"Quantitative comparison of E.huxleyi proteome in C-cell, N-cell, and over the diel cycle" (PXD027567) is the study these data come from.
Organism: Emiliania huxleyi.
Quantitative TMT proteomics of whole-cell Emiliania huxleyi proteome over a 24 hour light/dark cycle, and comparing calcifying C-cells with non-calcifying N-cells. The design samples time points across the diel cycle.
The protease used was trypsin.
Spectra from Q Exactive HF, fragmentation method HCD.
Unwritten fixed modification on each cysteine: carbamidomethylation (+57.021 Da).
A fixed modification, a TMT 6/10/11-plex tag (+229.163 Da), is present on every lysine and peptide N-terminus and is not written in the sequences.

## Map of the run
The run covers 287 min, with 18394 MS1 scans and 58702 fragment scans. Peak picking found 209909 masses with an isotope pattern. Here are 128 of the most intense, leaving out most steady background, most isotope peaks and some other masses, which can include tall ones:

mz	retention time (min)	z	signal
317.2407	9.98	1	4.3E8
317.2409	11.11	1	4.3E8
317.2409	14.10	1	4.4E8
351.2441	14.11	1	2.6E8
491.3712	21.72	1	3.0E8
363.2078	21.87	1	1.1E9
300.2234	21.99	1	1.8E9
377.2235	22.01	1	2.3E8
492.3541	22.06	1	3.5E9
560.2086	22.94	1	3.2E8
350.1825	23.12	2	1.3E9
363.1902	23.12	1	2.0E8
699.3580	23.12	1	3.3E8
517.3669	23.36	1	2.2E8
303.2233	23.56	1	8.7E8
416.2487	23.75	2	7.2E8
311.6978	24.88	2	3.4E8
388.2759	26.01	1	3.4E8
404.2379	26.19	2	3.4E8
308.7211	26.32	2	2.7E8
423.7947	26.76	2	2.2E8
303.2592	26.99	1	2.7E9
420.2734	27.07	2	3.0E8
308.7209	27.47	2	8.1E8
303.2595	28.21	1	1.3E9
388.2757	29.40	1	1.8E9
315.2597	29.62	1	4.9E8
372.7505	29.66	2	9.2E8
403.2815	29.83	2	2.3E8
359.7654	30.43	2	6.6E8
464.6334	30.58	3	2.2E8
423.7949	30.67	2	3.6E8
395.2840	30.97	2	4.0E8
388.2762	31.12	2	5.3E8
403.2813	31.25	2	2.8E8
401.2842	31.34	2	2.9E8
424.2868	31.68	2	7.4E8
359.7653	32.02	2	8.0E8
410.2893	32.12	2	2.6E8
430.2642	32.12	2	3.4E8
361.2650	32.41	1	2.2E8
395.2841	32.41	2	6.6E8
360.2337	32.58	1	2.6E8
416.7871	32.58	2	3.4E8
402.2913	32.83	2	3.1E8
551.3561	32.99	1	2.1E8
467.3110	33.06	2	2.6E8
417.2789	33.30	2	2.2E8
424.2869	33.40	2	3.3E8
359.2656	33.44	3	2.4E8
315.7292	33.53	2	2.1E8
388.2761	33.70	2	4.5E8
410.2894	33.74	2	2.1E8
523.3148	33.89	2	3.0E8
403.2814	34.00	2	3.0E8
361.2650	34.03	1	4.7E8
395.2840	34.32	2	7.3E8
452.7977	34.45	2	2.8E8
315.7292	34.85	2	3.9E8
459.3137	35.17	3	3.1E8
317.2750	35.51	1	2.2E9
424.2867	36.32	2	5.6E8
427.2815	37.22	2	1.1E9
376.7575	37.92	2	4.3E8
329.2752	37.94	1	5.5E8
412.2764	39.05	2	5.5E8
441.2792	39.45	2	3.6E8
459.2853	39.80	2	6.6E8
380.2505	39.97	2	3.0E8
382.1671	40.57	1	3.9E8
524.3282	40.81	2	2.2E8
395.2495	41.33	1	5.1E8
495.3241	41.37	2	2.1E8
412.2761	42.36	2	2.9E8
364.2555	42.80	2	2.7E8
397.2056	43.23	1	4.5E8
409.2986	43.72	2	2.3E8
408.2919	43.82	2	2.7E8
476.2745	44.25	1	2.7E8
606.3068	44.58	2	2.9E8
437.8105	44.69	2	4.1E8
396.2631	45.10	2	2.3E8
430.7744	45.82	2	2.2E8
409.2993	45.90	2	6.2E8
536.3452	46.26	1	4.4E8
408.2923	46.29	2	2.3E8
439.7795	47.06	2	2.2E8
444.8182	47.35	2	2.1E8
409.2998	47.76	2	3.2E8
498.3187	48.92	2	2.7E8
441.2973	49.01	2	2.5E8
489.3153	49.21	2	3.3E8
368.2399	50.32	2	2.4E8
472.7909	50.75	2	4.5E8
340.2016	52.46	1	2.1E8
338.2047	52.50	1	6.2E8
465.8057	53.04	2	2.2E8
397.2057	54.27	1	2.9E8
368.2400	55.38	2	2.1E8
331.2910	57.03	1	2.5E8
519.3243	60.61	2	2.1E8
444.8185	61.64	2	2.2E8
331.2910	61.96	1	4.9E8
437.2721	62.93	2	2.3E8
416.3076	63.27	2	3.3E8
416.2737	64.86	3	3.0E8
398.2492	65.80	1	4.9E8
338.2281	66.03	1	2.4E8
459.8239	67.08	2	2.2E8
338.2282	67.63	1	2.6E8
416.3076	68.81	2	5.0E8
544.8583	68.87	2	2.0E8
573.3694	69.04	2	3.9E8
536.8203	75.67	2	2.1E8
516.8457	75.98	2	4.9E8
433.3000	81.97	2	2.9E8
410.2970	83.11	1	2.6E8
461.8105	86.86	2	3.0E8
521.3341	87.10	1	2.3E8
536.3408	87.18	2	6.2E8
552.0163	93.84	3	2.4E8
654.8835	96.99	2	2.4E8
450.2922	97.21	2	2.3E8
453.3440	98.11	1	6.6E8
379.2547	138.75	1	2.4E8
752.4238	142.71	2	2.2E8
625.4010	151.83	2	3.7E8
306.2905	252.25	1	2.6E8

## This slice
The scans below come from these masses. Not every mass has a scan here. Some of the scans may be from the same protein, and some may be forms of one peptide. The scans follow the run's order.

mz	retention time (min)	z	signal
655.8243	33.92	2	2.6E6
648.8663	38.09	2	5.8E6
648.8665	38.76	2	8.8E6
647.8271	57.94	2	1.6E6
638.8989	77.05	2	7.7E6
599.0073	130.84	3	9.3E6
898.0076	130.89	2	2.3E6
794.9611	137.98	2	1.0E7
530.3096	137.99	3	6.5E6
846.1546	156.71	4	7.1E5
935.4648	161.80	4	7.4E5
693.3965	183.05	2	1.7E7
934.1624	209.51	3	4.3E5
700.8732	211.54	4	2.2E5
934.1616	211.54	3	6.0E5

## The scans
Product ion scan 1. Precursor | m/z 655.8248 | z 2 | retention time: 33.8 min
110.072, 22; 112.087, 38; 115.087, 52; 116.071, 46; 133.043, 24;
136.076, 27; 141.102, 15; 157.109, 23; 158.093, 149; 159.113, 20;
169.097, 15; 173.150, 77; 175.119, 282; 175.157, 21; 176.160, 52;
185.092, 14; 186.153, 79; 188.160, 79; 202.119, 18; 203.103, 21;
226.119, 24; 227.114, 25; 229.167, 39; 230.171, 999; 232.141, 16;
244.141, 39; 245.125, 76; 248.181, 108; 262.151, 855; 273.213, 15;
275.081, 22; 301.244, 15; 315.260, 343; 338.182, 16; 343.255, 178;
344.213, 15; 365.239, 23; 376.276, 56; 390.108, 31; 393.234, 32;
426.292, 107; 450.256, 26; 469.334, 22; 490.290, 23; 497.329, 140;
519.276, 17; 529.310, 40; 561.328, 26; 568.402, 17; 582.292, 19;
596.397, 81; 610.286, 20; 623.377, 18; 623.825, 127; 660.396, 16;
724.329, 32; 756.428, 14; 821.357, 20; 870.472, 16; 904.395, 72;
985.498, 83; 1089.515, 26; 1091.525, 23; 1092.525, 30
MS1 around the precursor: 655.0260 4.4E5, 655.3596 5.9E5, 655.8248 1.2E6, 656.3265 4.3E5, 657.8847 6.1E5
Annotation: y1 +R 175.119, y2 +S 262.151, y7 821.357, b1 +I 343.255, b2 +M(+15.99) 490.290, b3 +A 561.328, b4 +V 660.396, y1-H2O 157.109, y1-NH3 158.093, y2-H2O 244.141, y2-NH3 245.125, y8-CH4SO 904.395, b2-CH4SO 426.292, b3-CH4SO 497.329, b4-CH4SO 596.397, b5-CH4SO 756.428, b6-CH4SO 870.472, b7-CH4SO 985.498, a1 315.260, parent-CH4SO^2 623.825, internal CND 390.108, imm R-NH3 112.087, imm C(cam) 133.043, whole tag 230.171
Putative IDs:
* IM(+15.99)AVCNDSR, probability 99%
Protein: Pyruvate kinase (EHUX00137_LOCUS46389, A0A7S3X5L6)

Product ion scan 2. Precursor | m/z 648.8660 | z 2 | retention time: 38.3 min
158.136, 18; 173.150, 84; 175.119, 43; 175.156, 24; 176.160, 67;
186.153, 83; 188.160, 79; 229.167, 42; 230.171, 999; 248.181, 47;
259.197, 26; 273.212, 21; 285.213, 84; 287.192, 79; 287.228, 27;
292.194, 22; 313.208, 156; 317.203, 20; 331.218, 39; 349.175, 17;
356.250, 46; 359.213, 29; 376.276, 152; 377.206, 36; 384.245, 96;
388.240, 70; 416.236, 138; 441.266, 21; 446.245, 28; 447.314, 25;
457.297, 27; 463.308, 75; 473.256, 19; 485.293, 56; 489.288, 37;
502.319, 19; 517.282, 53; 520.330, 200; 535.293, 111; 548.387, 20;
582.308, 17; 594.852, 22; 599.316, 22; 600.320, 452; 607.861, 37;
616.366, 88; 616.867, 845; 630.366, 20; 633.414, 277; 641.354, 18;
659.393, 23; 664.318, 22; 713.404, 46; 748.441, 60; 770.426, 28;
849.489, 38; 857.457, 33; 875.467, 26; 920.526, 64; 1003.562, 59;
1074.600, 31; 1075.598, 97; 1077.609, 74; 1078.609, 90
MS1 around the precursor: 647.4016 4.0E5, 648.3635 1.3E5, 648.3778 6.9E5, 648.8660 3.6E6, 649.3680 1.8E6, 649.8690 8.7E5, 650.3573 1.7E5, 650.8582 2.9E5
Annotation: y1 +K 376.276, y2 +S 463.308, y3 +G 520.330, y4 +I 633.414, y5 +D 748.441, y6 +T 849.489, y7 +A 920.526, b1 +M(+15.99) 377.206, b4 +ATD 664.318, y3-H2O 502.319, b2-CH4SO 384.245, b3-CH4SO 485.293, b4-CH4SO 600.320, b5-CH4SO 713.404, b6-CH4SO 770.426, b7-CH4SO 857.457, parent-CH4SO^2 616.867, whole tag 230.171
Putative IDs:
* M(+15.99)ATDIGSK, probability 99%
Protein: Pyruvate kinase (EHUX00137_LOCUS46389, A0A7S3X5L6)

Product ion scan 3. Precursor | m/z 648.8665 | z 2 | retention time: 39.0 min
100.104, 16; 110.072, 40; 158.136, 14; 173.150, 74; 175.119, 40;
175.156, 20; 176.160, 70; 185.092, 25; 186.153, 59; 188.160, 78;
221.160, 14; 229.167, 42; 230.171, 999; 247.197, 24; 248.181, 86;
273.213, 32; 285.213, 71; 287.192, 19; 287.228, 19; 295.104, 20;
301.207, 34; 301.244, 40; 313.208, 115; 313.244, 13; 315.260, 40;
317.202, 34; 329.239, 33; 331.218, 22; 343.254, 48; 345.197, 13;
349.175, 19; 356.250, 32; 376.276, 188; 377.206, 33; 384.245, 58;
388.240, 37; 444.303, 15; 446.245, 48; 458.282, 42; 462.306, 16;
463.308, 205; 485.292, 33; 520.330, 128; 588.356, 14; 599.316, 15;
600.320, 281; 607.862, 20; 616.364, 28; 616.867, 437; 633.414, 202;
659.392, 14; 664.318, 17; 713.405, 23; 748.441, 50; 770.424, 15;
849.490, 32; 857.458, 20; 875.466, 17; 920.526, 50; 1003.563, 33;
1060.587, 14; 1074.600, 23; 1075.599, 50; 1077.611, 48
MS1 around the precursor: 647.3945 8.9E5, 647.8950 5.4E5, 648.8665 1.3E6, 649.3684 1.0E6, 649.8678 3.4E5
Same precursor as scan 2. Recurring here: scan 2's b4, y1, y2, y3, y4, y5, y6 and y7.
Annotation: y1 +K 376.276, y2 +S 463.308, y3 +G 520.330, y4 +I 633.414, y5 +D 748.441, y6 +T 849.490, y7 +A 920.526, b1 +M(+15.99) 377.206, b4 +ATD 664.318, b2-CH4SO 384.245, b3-CH4SO 485.292, b4-CH4SO 600.320, b5-CH4SO 713.405, b6-CH4SO 770.424, b7-CH4SO 857.458, parent-CH4SO^2 616.867, whole tag 230.171
Putative IDs:
* M(+15.99)ATDIGSK, probability 99%
Protein: Pyruvate kinase (EHUX00137_LOCUS46389, A0A7S3X5L6)

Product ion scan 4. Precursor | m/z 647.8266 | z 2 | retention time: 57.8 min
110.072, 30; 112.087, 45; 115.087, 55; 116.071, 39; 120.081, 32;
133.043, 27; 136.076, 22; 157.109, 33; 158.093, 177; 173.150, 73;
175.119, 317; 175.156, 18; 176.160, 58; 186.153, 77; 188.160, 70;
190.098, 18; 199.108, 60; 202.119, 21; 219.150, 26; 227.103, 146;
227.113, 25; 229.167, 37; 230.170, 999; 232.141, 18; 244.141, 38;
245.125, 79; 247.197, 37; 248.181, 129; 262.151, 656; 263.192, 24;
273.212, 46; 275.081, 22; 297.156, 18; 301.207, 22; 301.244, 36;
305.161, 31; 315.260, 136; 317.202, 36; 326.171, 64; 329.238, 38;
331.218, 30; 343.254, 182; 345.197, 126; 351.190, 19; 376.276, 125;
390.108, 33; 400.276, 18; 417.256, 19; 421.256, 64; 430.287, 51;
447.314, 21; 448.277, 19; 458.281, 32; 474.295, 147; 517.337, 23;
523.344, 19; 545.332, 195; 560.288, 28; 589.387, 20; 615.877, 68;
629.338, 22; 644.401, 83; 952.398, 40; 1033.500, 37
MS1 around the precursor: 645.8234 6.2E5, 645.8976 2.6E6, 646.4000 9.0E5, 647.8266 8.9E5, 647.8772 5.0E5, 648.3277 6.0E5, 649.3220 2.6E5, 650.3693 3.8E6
Relative to scan 1, the neutral mass is about 16.00 Da lighter. Shared peaks include scan 1's b1, y1 and y2. Moved by the same mass: that scan's b2 to 474.295, b3 to 545.332, b4 to 644.401.
Annotation: y1 +R 175.119, y2 +S 262.151, y8 952.398, b1 +I 343.254, b2 +M 474.295, b3 +A 545.332, b4 +V 644.401, b7 +CND 1033.500, y1-H2O 157.109, y1-NH3 158.093, y2-H2O 244.141, y2-NH3 245.125, a1 315.260, a3 517.337, internal CN 275.081, internal CND 390.108, imm R-NH3 112.087, imm C(cam) 133.043, whole tag 230.170
Putative IDs:
* IMAVCNDSR, probability 99%
Protein: Pyruvate kinase (EHUX00137_LOCUS46389, A0A7S3X5L6)

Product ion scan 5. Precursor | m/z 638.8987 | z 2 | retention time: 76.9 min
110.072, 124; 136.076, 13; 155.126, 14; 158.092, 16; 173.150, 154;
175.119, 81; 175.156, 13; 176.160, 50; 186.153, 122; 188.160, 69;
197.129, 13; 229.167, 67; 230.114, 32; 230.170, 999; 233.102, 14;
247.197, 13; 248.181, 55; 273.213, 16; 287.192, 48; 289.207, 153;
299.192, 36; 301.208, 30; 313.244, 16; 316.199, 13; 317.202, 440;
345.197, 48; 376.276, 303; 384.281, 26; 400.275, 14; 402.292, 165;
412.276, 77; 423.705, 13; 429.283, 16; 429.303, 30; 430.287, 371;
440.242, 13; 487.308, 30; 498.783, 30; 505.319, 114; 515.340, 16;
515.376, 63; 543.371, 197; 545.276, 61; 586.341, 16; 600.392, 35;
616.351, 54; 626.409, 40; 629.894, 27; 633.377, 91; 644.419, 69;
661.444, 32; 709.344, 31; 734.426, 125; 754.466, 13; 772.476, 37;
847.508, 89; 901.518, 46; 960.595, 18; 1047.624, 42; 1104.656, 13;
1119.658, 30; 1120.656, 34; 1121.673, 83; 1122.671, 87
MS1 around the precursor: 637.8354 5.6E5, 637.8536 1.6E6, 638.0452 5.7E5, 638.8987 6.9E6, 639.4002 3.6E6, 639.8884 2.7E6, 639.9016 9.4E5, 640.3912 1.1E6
Annotation: y1 +K 376.276, y2 +E 505.319, y3 +Q 633.377, y4 +T 734.426, y5 +L 847.508, y6 +I 960.595, b1 +S 317.202, b2 +I 430.287, b3 +L 543.371, b4 +T 644.419, b5 +Q 772.476, b6 +E 901.518, y2-H2O 487.308, y3-NH3 616.351, b2-H2O 412.276, b4-H2O 626.409, b5-H2O 754.466, a1 289.207, a2 402.292, a3 515.376, parent-H2O^2 629.894, internal TQ 230.114, whole tag 230.170
Putative IDs:
* SILTQEK, probability 99%
Protein: Pyruvate kinase (EHUX00137_LOCUS46389, A0A7S3X5L6)

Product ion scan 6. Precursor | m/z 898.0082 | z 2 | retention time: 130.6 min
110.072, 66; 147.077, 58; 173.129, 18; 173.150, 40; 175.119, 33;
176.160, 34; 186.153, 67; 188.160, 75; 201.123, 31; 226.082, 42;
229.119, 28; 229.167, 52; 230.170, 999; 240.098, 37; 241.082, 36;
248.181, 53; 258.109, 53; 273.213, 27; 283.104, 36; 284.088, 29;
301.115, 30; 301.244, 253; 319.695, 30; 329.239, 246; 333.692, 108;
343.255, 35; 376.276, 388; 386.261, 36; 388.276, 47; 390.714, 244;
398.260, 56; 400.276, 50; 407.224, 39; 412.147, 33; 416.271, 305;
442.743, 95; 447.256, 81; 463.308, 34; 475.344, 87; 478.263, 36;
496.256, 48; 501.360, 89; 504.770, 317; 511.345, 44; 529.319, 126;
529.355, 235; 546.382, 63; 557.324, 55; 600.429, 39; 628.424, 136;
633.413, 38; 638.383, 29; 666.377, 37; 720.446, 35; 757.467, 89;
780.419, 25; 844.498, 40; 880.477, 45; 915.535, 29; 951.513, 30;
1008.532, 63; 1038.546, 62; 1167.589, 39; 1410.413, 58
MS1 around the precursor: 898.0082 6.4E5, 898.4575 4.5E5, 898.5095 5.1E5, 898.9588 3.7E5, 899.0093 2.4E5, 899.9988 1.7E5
Annotation: y1 +K 376.276, y2 +V 475.344, y3 +A 546.382, y4 +S 633.413, y5 +S 720.446, y6 +C 880.477, y7 +A 951.513, y8 +S 1038.546, y9 +E 1167.589, b1 +V 329.239, b2 +S 416.271, b3 +L 529.355, b4 +V 628.424, b5 +E 757.467, b6 +S 844.498, b7 +A 915.535, b2-H2O 398.260, b3-H2O 511.345, a1 301.244, a2 388.276, a3 501.360, a4 600.429, internal SL-CO 173.129, internal SL 201.123, internal VE 229.119, whole tag 230.170
Putative IDs:
* VSLVESACSSAVK, probability 99%
Protein: Pyruvate kinase (EHUX00137_LOCUS46389, A0A7S3X5L6)

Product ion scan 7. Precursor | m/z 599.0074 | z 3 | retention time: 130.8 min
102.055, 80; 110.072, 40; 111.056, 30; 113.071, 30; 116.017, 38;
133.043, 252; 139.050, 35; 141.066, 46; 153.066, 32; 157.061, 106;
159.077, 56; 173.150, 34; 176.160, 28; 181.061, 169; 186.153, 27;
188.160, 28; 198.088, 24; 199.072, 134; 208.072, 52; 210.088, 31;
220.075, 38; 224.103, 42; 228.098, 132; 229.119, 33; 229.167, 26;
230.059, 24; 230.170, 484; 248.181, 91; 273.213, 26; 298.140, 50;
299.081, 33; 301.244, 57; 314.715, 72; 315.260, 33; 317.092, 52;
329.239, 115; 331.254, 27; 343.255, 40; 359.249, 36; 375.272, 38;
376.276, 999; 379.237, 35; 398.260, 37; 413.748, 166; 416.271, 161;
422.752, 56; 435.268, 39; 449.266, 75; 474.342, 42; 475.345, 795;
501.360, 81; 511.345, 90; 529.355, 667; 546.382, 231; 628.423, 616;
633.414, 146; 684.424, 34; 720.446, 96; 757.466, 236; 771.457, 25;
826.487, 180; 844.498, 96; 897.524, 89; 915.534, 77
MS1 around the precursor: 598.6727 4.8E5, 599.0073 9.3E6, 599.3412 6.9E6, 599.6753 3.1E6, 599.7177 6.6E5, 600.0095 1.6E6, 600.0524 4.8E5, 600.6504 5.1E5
The same neutral mass as scan 6, at another charge and at about the same time. The peaks in common include that scan's b5, b6, b7, y1, y2, y3, y4 and y5.
Annotation: y1 +K 376.276, y2 +V 475.345, y3 +A 546.382, y4 +S 633.414, y5 +S 720.446, b1 +V 329.239, b2 +S 416.271, b3 +L 529.355, b4 +V 628.423, b5 +E 757.466, b6 +S 844.498, b7 +A 915.534, y1-NH3 359.249, b2-H2O 398.260, b3-H2O 511.345, b6-H2O 826.487, b7-H2O 897.524, a1 301.244, a3 501.360, internal SA-H2O 141.066, internal SA 159.077, internal VE 229.119, imm E 102.055, imm C(cam) 133.043, whole tag 230.170
Putative IDs:
* VSLVESACSSAVK, probability 99%
Protein: Pyruvate kinase (EHUX00137_LOCUS46389, A0A7S3X5L6)

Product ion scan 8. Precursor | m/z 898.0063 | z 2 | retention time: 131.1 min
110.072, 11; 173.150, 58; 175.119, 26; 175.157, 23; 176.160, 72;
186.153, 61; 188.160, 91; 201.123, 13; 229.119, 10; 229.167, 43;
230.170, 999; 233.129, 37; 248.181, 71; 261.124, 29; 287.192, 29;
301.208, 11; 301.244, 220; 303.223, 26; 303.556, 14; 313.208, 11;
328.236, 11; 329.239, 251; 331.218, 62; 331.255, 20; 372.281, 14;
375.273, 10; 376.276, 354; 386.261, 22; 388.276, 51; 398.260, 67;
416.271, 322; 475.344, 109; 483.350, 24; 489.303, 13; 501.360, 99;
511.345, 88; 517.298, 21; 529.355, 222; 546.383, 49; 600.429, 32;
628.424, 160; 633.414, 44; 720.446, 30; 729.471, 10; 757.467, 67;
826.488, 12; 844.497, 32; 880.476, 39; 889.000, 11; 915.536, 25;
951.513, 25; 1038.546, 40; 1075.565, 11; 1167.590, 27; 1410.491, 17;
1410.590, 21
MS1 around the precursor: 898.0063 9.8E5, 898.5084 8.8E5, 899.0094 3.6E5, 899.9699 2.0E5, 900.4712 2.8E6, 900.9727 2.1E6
Same neutral mass as scan 7, in a different charge state and at about the same time. Shared peaks include scan 7's b5, b6, b7, y1, y2, y3, y4 and y5.
Annotation: y1 +K 376.276, y2 +V 475.344, y3 +A 546.383, y4 +S 633.414, y5 +S 720.446, y6 +C 880.476, y7 +A 951.513, y8 +S 1038.546, y9 +E 1167.590, b1 +V 329.239, b2 +S 416.271, b3 +L 529.355, b4 +V 628.424, b5 +E 757.467, b6 +S 844.497, b7 +A 915.536, b8 +C 1075.565, b2-H2O 398.260, b3-H2O 511.345, b6-H2O 826.488, a1 301.244, a2 388.276, a3 501.360, a4 600.429, a5 729.471, parent-H2O^2 889.000, internal SL 201.123, internal VE 229.119, whole tag 230.170
Putative IDs:
* VSLVESACSSAVK, probability 99%
Protein: Pyruvate kinase (EHUX00137_LOCUS46389, A0A7S3X5L6)

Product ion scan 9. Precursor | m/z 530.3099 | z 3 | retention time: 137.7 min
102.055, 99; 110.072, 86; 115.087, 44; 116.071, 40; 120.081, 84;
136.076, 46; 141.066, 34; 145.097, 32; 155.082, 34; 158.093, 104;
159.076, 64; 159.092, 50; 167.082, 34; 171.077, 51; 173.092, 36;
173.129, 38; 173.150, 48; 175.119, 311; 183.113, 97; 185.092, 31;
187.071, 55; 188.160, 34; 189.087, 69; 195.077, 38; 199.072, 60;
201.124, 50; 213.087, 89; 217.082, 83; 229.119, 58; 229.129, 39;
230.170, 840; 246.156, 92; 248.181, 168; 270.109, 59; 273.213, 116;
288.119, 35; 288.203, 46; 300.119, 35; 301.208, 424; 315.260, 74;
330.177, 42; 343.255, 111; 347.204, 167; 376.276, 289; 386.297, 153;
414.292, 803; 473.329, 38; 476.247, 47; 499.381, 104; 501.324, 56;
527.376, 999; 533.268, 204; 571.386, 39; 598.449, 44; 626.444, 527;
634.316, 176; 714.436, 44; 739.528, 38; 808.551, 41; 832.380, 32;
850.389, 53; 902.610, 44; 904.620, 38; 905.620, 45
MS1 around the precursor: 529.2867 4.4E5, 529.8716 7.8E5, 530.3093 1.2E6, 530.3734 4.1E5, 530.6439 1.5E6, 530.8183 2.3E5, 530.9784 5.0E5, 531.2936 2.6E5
Annotation: y1 +R 175.119, y2 +A 246.156, y3 +T 347.204, y4 +E 476.247, y5 +G 533.268, y6 +T 634.316, y8 +SE 850.389, b1 +A 301.208, b2 +I 414.292, b3 +I 527.376, b4 +V 626.444, b5 +L 739.528, y1-NH3 158.093, y2-NH3 229.129, y3-NH3 330.177, y8-H2O 832.380, b6-H2O 808.551, a1 273.213, a2 386.297, a3 499.381, a4 598.449, internal TG-H2O 141.066, internal TA-CO 145.097, internal TA-H2O 155.082, internal TG 159.076, internal TA 173.092, internal LS-CO 173.129, internal LS-H2O 183.113, internal GE 187.071, internal SE-CO 189.087, internal SE-H2O 199.072, internal LS 201.124, internal SE 217.082, internal ETG-H2O 270.109, internal ETG 288.119, imm E 102.055, whole tag 230.170
Putative IDs:
* AIIVLSETGETAR, probability 99%
Protein: Pyruvate kinase (EHUX00137_LOCUS46389, A0A7S3X5L6)

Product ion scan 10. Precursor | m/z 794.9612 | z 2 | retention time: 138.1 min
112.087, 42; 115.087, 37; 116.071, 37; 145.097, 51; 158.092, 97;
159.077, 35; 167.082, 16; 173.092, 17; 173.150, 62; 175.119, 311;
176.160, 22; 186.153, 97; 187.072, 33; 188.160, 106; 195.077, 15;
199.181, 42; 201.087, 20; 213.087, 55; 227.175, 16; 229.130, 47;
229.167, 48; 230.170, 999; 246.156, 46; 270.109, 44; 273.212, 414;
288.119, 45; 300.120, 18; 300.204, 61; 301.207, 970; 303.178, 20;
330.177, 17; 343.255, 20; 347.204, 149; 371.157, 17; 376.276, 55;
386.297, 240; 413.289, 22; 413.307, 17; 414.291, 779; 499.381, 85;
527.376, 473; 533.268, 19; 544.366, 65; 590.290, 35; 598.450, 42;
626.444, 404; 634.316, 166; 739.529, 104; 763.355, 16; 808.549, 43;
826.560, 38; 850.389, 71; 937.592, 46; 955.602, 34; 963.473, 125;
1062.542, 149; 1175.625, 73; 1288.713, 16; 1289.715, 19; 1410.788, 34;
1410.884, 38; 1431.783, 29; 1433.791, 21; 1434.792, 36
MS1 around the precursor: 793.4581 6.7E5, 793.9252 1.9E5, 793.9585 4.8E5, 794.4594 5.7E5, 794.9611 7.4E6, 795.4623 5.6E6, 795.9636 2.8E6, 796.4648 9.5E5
The same neutral mass as scan 9, in a different charge state and at about the same time. Shared peaks include scan 9's b4, b5, y1, y2, y3, y5, y6 and y8.
Annotation: y1 +R 175.119, y2 +A 246.156, y3 +T 347.204, y5 +GE 533.268, y6 +T 634.316, y7 +E 763.355, y8 +S 850.389, y9 +L 963.473, y10 +V 1062.542, y11 +I 1175.625, y12 +I 1288.713, b1 +A 301.207, b2 +I 414.291, b3 +I 527.376, b4 +V 626.444, b5 +L 739.529, b6 +S 826.560, b7 +E 955.602, y1-NH3 158.092, y2-NH3 229.130, y3-NH3 330.177, b6-H2O 808.549, b7-H2O 937.592, a1 273.212, a2 386.297, a3 499.381, a4 598.450, internal TA-CO 145.097, internal TG 159.077, internal TA 173.092, internal GE 187.072, internal II-CO 199.181, internal II 227.175, internal ETG-H2O 270.109, internal ETG 288.119, imm R-NH3 112.087, whole tag 230.170, y12 isotope 1289.715
Putative IDs:
* AIIVLSETGETAR, probability 99%
Protein: Pyruvate kinase (EHUX00137_LOCUS46389, A0A7S3X5L6)

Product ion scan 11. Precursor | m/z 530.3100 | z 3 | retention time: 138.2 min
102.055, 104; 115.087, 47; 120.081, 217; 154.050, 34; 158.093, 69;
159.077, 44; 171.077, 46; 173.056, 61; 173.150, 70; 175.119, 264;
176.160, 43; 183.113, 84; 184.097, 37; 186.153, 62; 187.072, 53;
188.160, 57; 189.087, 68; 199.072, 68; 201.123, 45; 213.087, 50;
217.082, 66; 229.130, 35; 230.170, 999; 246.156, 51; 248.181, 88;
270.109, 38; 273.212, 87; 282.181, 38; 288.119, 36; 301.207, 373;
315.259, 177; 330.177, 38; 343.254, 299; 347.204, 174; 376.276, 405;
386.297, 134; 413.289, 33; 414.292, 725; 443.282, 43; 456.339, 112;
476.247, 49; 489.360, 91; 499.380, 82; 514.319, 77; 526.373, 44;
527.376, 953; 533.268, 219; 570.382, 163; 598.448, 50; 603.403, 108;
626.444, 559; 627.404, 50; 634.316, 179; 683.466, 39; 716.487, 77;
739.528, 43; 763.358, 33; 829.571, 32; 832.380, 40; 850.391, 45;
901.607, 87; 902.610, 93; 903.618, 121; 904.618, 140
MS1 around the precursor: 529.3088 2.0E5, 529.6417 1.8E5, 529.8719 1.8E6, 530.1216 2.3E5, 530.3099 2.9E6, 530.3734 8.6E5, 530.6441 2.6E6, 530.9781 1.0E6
Same precursor as scan 9. Recurring here: scan 9's b5, y1, y2, y3, y4, y5, y6 and y8.
Annotation: y1 +R 175.119, y2 +A 246.156, y3 +T 347.204, y4 +E 476.247, y5 +G 533.268, y6 +T 634.316, y7 +E 763.358, y8 +S 850.391, b1 +A 301.207, b2 +I 414.292, b3 +I 527.376, b4 +V 626.444, b5 +L 739.528, y1-NH3 158.093, y2-NH3 229.130, y3-NH3 330.177, y8-H2O 832.380, a1 273.212, a2 386.297, a3 499.380, a4 598.448, internal TG 159.077, internal LS-H2O 183.113, internal GE 187.072, internal SE-CO 189.087, internal SE-H2O 199.072, internal LS 201.123, internal SE 217.082, internal ETG-H2O 270.109, internal ETG 288.119, imm E 102.055, whole tag 230.170
Putative IDs:
* AIIVLSETGETAR, probability 99%
Protein: Pyruvate kinase (EHUX00137_LOCUS46389, A0A7S3X5L6)

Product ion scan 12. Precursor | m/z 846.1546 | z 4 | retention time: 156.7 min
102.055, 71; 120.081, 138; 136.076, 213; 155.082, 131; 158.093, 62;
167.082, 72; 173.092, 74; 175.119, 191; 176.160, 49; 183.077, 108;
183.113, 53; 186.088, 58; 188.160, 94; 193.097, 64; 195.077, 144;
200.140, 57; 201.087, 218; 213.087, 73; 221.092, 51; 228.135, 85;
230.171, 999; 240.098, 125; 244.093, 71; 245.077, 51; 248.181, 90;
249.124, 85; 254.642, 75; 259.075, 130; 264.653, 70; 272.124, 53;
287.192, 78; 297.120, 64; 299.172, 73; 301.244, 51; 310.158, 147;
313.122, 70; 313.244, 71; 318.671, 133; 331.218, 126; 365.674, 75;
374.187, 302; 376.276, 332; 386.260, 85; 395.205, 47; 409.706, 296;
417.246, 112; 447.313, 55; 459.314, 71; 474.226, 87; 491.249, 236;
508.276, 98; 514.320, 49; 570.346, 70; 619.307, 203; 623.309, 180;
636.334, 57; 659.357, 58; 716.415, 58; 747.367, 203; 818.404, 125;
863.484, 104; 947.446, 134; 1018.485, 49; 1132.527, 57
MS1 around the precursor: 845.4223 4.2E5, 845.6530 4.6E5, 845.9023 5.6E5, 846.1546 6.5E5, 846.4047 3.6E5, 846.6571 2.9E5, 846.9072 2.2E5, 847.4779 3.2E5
Annotation: y1 +K 376.276, b1 +T 331.218, b2 +C 491.249, b3 +Q 619.307, b4 +Q 747.367, b5 +A 818.404, b6 +E 947.446, b7 +A 1018.485, b8 +N 1132.527, y2-CH4SO 459.314, y4-CH4SO 716.415, y5-CH4SO 863.484, internal AEA 272.124, internal ANL 299.172, imm E 102.055, imm F 120.081, imm Y 136.076, whole tag 230.171
Putative IDs:
* TCQQAEANLAESDETGYDQIFEQM(+15.99)K as its M+1 isotope, probability 90%
Protein: Pyruvate kinase (EHUX00137_LOCUS46389, A0A7S3X5L6)

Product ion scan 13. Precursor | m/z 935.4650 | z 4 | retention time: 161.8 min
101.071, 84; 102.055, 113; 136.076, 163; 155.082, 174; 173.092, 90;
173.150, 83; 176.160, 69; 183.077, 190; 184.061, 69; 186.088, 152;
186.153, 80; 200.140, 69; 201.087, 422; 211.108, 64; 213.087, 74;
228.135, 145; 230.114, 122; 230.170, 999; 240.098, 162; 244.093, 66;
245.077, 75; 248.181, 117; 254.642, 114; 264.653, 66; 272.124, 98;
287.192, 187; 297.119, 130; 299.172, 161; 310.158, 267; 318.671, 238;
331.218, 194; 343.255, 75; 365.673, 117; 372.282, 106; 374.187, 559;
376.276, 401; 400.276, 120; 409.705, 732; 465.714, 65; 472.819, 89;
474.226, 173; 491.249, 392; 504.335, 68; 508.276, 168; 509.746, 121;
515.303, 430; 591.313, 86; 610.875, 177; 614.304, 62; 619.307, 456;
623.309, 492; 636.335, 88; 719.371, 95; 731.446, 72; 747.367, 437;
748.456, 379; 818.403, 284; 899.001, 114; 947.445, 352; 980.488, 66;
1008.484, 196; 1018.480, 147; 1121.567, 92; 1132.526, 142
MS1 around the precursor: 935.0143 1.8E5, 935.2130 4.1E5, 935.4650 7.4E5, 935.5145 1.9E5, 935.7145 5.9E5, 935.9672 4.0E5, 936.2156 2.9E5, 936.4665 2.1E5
Annotation: y1 +K 376.276, b1 +T 331.218, b2 +C 491.249, b3 +Q 619.307, b4 +Q 747.367, b5 +A 818.403, b6 +E 947.445, b7 +A 1018.480, b8 +N 1132.526, a3 591.313, a4 719.371, internal AEA 272.124, internal ANL 299.172, imm Q 101.071, imm E 102.055, imm Y 136.076, whole tag 230.170
Putative IDs:
* TCQQAEANLAESDETGYDQIFEQM(+15.99)KK as its M+1 isotope, probability 90%
Protein: Pyruvate kinase (EHUX00137_LOCUS46389, A0A7S3X5L6)

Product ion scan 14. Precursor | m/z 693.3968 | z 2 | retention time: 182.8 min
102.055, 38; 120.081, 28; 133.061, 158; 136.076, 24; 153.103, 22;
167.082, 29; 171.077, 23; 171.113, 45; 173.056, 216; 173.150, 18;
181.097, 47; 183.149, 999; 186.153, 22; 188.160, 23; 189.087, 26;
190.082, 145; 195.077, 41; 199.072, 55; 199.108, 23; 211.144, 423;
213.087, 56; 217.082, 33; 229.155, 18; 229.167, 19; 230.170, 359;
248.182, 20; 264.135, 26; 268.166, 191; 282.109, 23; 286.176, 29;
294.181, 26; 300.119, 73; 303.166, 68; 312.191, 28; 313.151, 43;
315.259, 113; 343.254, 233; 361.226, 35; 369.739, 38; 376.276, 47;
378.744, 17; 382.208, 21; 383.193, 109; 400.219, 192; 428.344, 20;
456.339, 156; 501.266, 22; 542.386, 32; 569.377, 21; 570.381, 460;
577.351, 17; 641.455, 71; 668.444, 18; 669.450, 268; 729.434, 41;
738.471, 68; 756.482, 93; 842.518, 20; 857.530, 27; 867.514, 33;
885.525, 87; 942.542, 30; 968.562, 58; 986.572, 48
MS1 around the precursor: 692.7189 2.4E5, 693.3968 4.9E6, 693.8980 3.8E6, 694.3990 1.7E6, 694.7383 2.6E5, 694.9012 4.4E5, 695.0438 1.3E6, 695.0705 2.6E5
Annotation: y1 +N 133.061, y2 +G 190.082, y3 +L 303.166, y4 +P 400.219, y5 +T 501.266, b1 +I 343.254, b2 +L 456.339, b3 +N 570.381, b4 +V 669.450, b5 +S 756.482, b6 +E 885.525, b7 +T 986.572, y2-NH3 173.056, y4-H2O 382.208, y4-NH3 383.193, b5-H2O 738.471, b6-H2O 867.514, b7-H2O 968.562, a1 315.259, a2 428.344, a3 542.386, a4 641.455, a6 857.530, internal LG 171.113, internal TP-H2O 181.097, internal PL-CO 183.149, internal SE-CO 189.087, internal SE-H2O 199.072, internal TP 199.108, internal PL 211.144, internal SE 217.082, internal PLG 268.166, internal TPL-H2O 294.181, internal TPL 312.191, imm E 102.055, whole tag 230.170
Putative IDs:
* ILNVSETPLGN, probability 99%
Protein: Pyruvate kinase (EHUX00137_LOCUS46389, A0A7S3X5L6)

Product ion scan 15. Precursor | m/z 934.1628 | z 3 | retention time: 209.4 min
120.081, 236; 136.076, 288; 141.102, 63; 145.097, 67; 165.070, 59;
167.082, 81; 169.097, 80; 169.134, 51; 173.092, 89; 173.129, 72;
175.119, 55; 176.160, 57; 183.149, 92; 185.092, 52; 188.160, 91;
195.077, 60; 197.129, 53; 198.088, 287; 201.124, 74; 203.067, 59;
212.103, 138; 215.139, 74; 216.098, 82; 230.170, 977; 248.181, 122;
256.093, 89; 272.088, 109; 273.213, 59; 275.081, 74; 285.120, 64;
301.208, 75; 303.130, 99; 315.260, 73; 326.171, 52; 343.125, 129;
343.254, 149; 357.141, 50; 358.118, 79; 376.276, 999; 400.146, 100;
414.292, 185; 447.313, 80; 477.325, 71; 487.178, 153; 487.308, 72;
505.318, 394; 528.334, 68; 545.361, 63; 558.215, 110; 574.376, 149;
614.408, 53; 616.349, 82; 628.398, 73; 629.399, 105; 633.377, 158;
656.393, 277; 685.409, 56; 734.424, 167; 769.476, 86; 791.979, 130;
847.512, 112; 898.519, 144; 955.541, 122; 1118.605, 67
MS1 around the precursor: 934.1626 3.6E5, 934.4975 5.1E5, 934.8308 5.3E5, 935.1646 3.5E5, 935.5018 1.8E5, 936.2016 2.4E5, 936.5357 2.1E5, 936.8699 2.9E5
Compared with scan 5, the neutral mass is about 1523.68 Da heavier. Recurring here: that scan's y1, y2, y3, y4 and y5.
Annotation: y1 +K 376.276, y2 +E 505.318, y3 +Q 633.377, y4 +T 734.424, y5 +L 847.512, b1 +I 343.254, b2 +A 414.292, b3 +N 528.334, b4 +Q 656.393, b5 +I 769.476, b6 +E 898.519, b7 +G 955.541, b8 +Y 1118.605, y2-H2O 487.308, y3-NH3 616.349, a1 315.260, a4 628.398, internal LS-CO 173.129, internal TL-H2O 197.129, internal NT-H2O 198.088, internal LS 201.124, internal TL 215.139, internal NT 216.098, internal CN 275.081, imm Y 136.076, whole tag 230.170
Putative IDs:
* IANQIEGYM(+15.99)CNTLSILTQEK, probability 99%
Protein: Pyruvate kinase (EHUX00137_LOCUS46389, A0A7S3X5L6)

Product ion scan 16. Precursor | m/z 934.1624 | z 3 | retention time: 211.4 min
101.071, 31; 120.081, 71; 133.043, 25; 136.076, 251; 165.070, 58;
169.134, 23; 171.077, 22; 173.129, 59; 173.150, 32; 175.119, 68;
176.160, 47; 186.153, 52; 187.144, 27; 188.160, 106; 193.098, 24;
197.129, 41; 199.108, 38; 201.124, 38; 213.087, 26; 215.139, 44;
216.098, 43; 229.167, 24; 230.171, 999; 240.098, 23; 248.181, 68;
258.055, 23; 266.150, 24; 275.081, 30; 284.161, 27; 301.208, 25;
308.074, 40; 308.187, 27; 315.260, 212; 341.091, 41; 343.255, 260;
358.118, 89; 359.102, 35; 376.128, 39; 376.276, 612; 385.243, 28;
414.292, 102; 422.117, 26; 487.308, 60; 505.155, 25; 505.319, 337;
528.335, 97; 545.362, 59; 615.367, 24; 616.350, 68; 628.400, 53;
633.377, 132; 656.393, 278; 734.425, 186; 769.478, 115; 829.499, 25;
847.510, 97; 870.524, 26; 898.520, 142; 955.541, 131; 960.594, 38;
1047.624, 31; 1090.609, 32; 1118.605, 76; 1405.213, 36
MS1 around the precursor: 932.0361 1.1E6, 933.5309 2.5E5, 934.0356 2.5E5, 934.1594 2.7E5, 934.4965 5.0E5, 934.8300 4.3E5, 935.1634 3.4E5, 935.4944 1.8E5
The same precursor as scan 15, but 2 min later. Shared peaks include that scan's b6, b7, b8, y1, y2, y3, y4 and y5.
Annotation: y1 +K 376.276, y2 +E 505.319, y3 +Q 633.377, y4 +T 734.425, y5 +L 847.510, y6 +I 960.594, y7 +S 1047.624, b1 +I 343.255, b2 +A 414.292, b3 +N 528.335, b4 +Q 656.393, b5 +I 769.478, b6 +E 898.520, b7 +G 955.541, b8 +Y 1118.605, y2-H2O 487.308, y3-H2O 615.367, y3-NH3 616.350, y3-H2O^2 308.187, y5-H2O 829.499, a1 315.260, a4 628.400, a6 870.524, a8 1090.609, internal LS-CO 173.129, internal TL-CO 187.144, internal TL-H2O 197.129, internal LS 201.124, internal TL 215.139, internal NT 216.098, internal CN 275.081, internal M(+15.99)C 308.074, internal CNT-H2O 358.118, internal CNT 376.128, internal M(+15.99)CN 422.117, imm Q 101.071, imm C(cam) 133.043, imm Y 136.076, whole tag 230.171
Putative IDs:
* IANQIEGYM(+15.99)CNTLSILTQEK, probability 99%
Protein: Pyruvate kinase (EHUX00137_LOCUS46389, A0A7S3X5L6)

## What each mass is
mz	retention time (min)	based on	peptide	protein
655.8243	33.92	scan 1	IM(+15.99)AVCNDSR	Pyruvate kinase (A0A7S3X5L6)
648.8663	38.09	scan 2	M(+15.99)ATDIGSK	Pyruvate kinase (A0A7S3X5L6)
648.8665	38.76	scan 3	M(+15.99)ATDIGSK	Pyruvate kinase (A0A7S3X5L6)
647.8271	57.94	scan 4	IMAVCNDSR	Pyruvate kinase (A0A7S3X5L6)
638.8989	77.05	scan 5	SILTQEK	Pyruvate kinase (A0A7S3X5L6)
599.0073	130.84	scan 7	VSLVESACSSAVK	Pyruvate kinase (A0A7S3X5L6)
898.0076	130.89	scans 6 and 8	VSLVESACSSAVK	Pyruvate kinase (A0A7S3X5L6)
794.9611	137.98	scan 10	AIIVLSETGETAR	Pyruvate kinase (A0A7S3X5L6)
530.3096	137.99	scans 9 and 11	AIIVLSETGETAR	Pyruvate kinase (A0A7S3X5L6)
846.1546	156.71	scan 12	TCQQAEANLAESDETGYDQIFEQM(+15.99)K as its M+1 isotope	Pyruvate kinase (A0A7S3X5L6)
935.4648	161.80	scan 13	TCQQAEANLAESDETGYDQIFEQM(+15.99)KK as its M+1 isotope	Pyruvate kinase (A0A7S3X5L6)
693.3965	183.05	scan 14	ILNVSETPLGN	Pyruvate kinase (A0A7S3X5L6)
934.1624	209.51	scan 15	IANQIEGYM(+15.99)CNTLSILTQEK	Pyruvate kinase (A0A7S3X5L6)
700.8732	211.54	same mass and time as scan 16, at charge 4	IANQIEGYM(+15.99)CNTLSILTQEK	Pyruvate kinase (A0A7S3X5L6)
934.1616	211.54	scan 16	IANQIEGYM(+15.99)CNTLSILTQEK	Pyruvate kinase (A0A7S3X5L6)

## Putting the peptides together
- Scans 1, 2, 3, 4, 5, 6, 7, 8, 9, 10, 11, 12, 13, 14, 15 and 16: 9 peptides of Pyruvate kinase (EHUX00137_LOCUS46389, A0A7S3X5L6). These scans cover residues 355-380, 387-420, 431-459 and 504-514 of its 514 residues.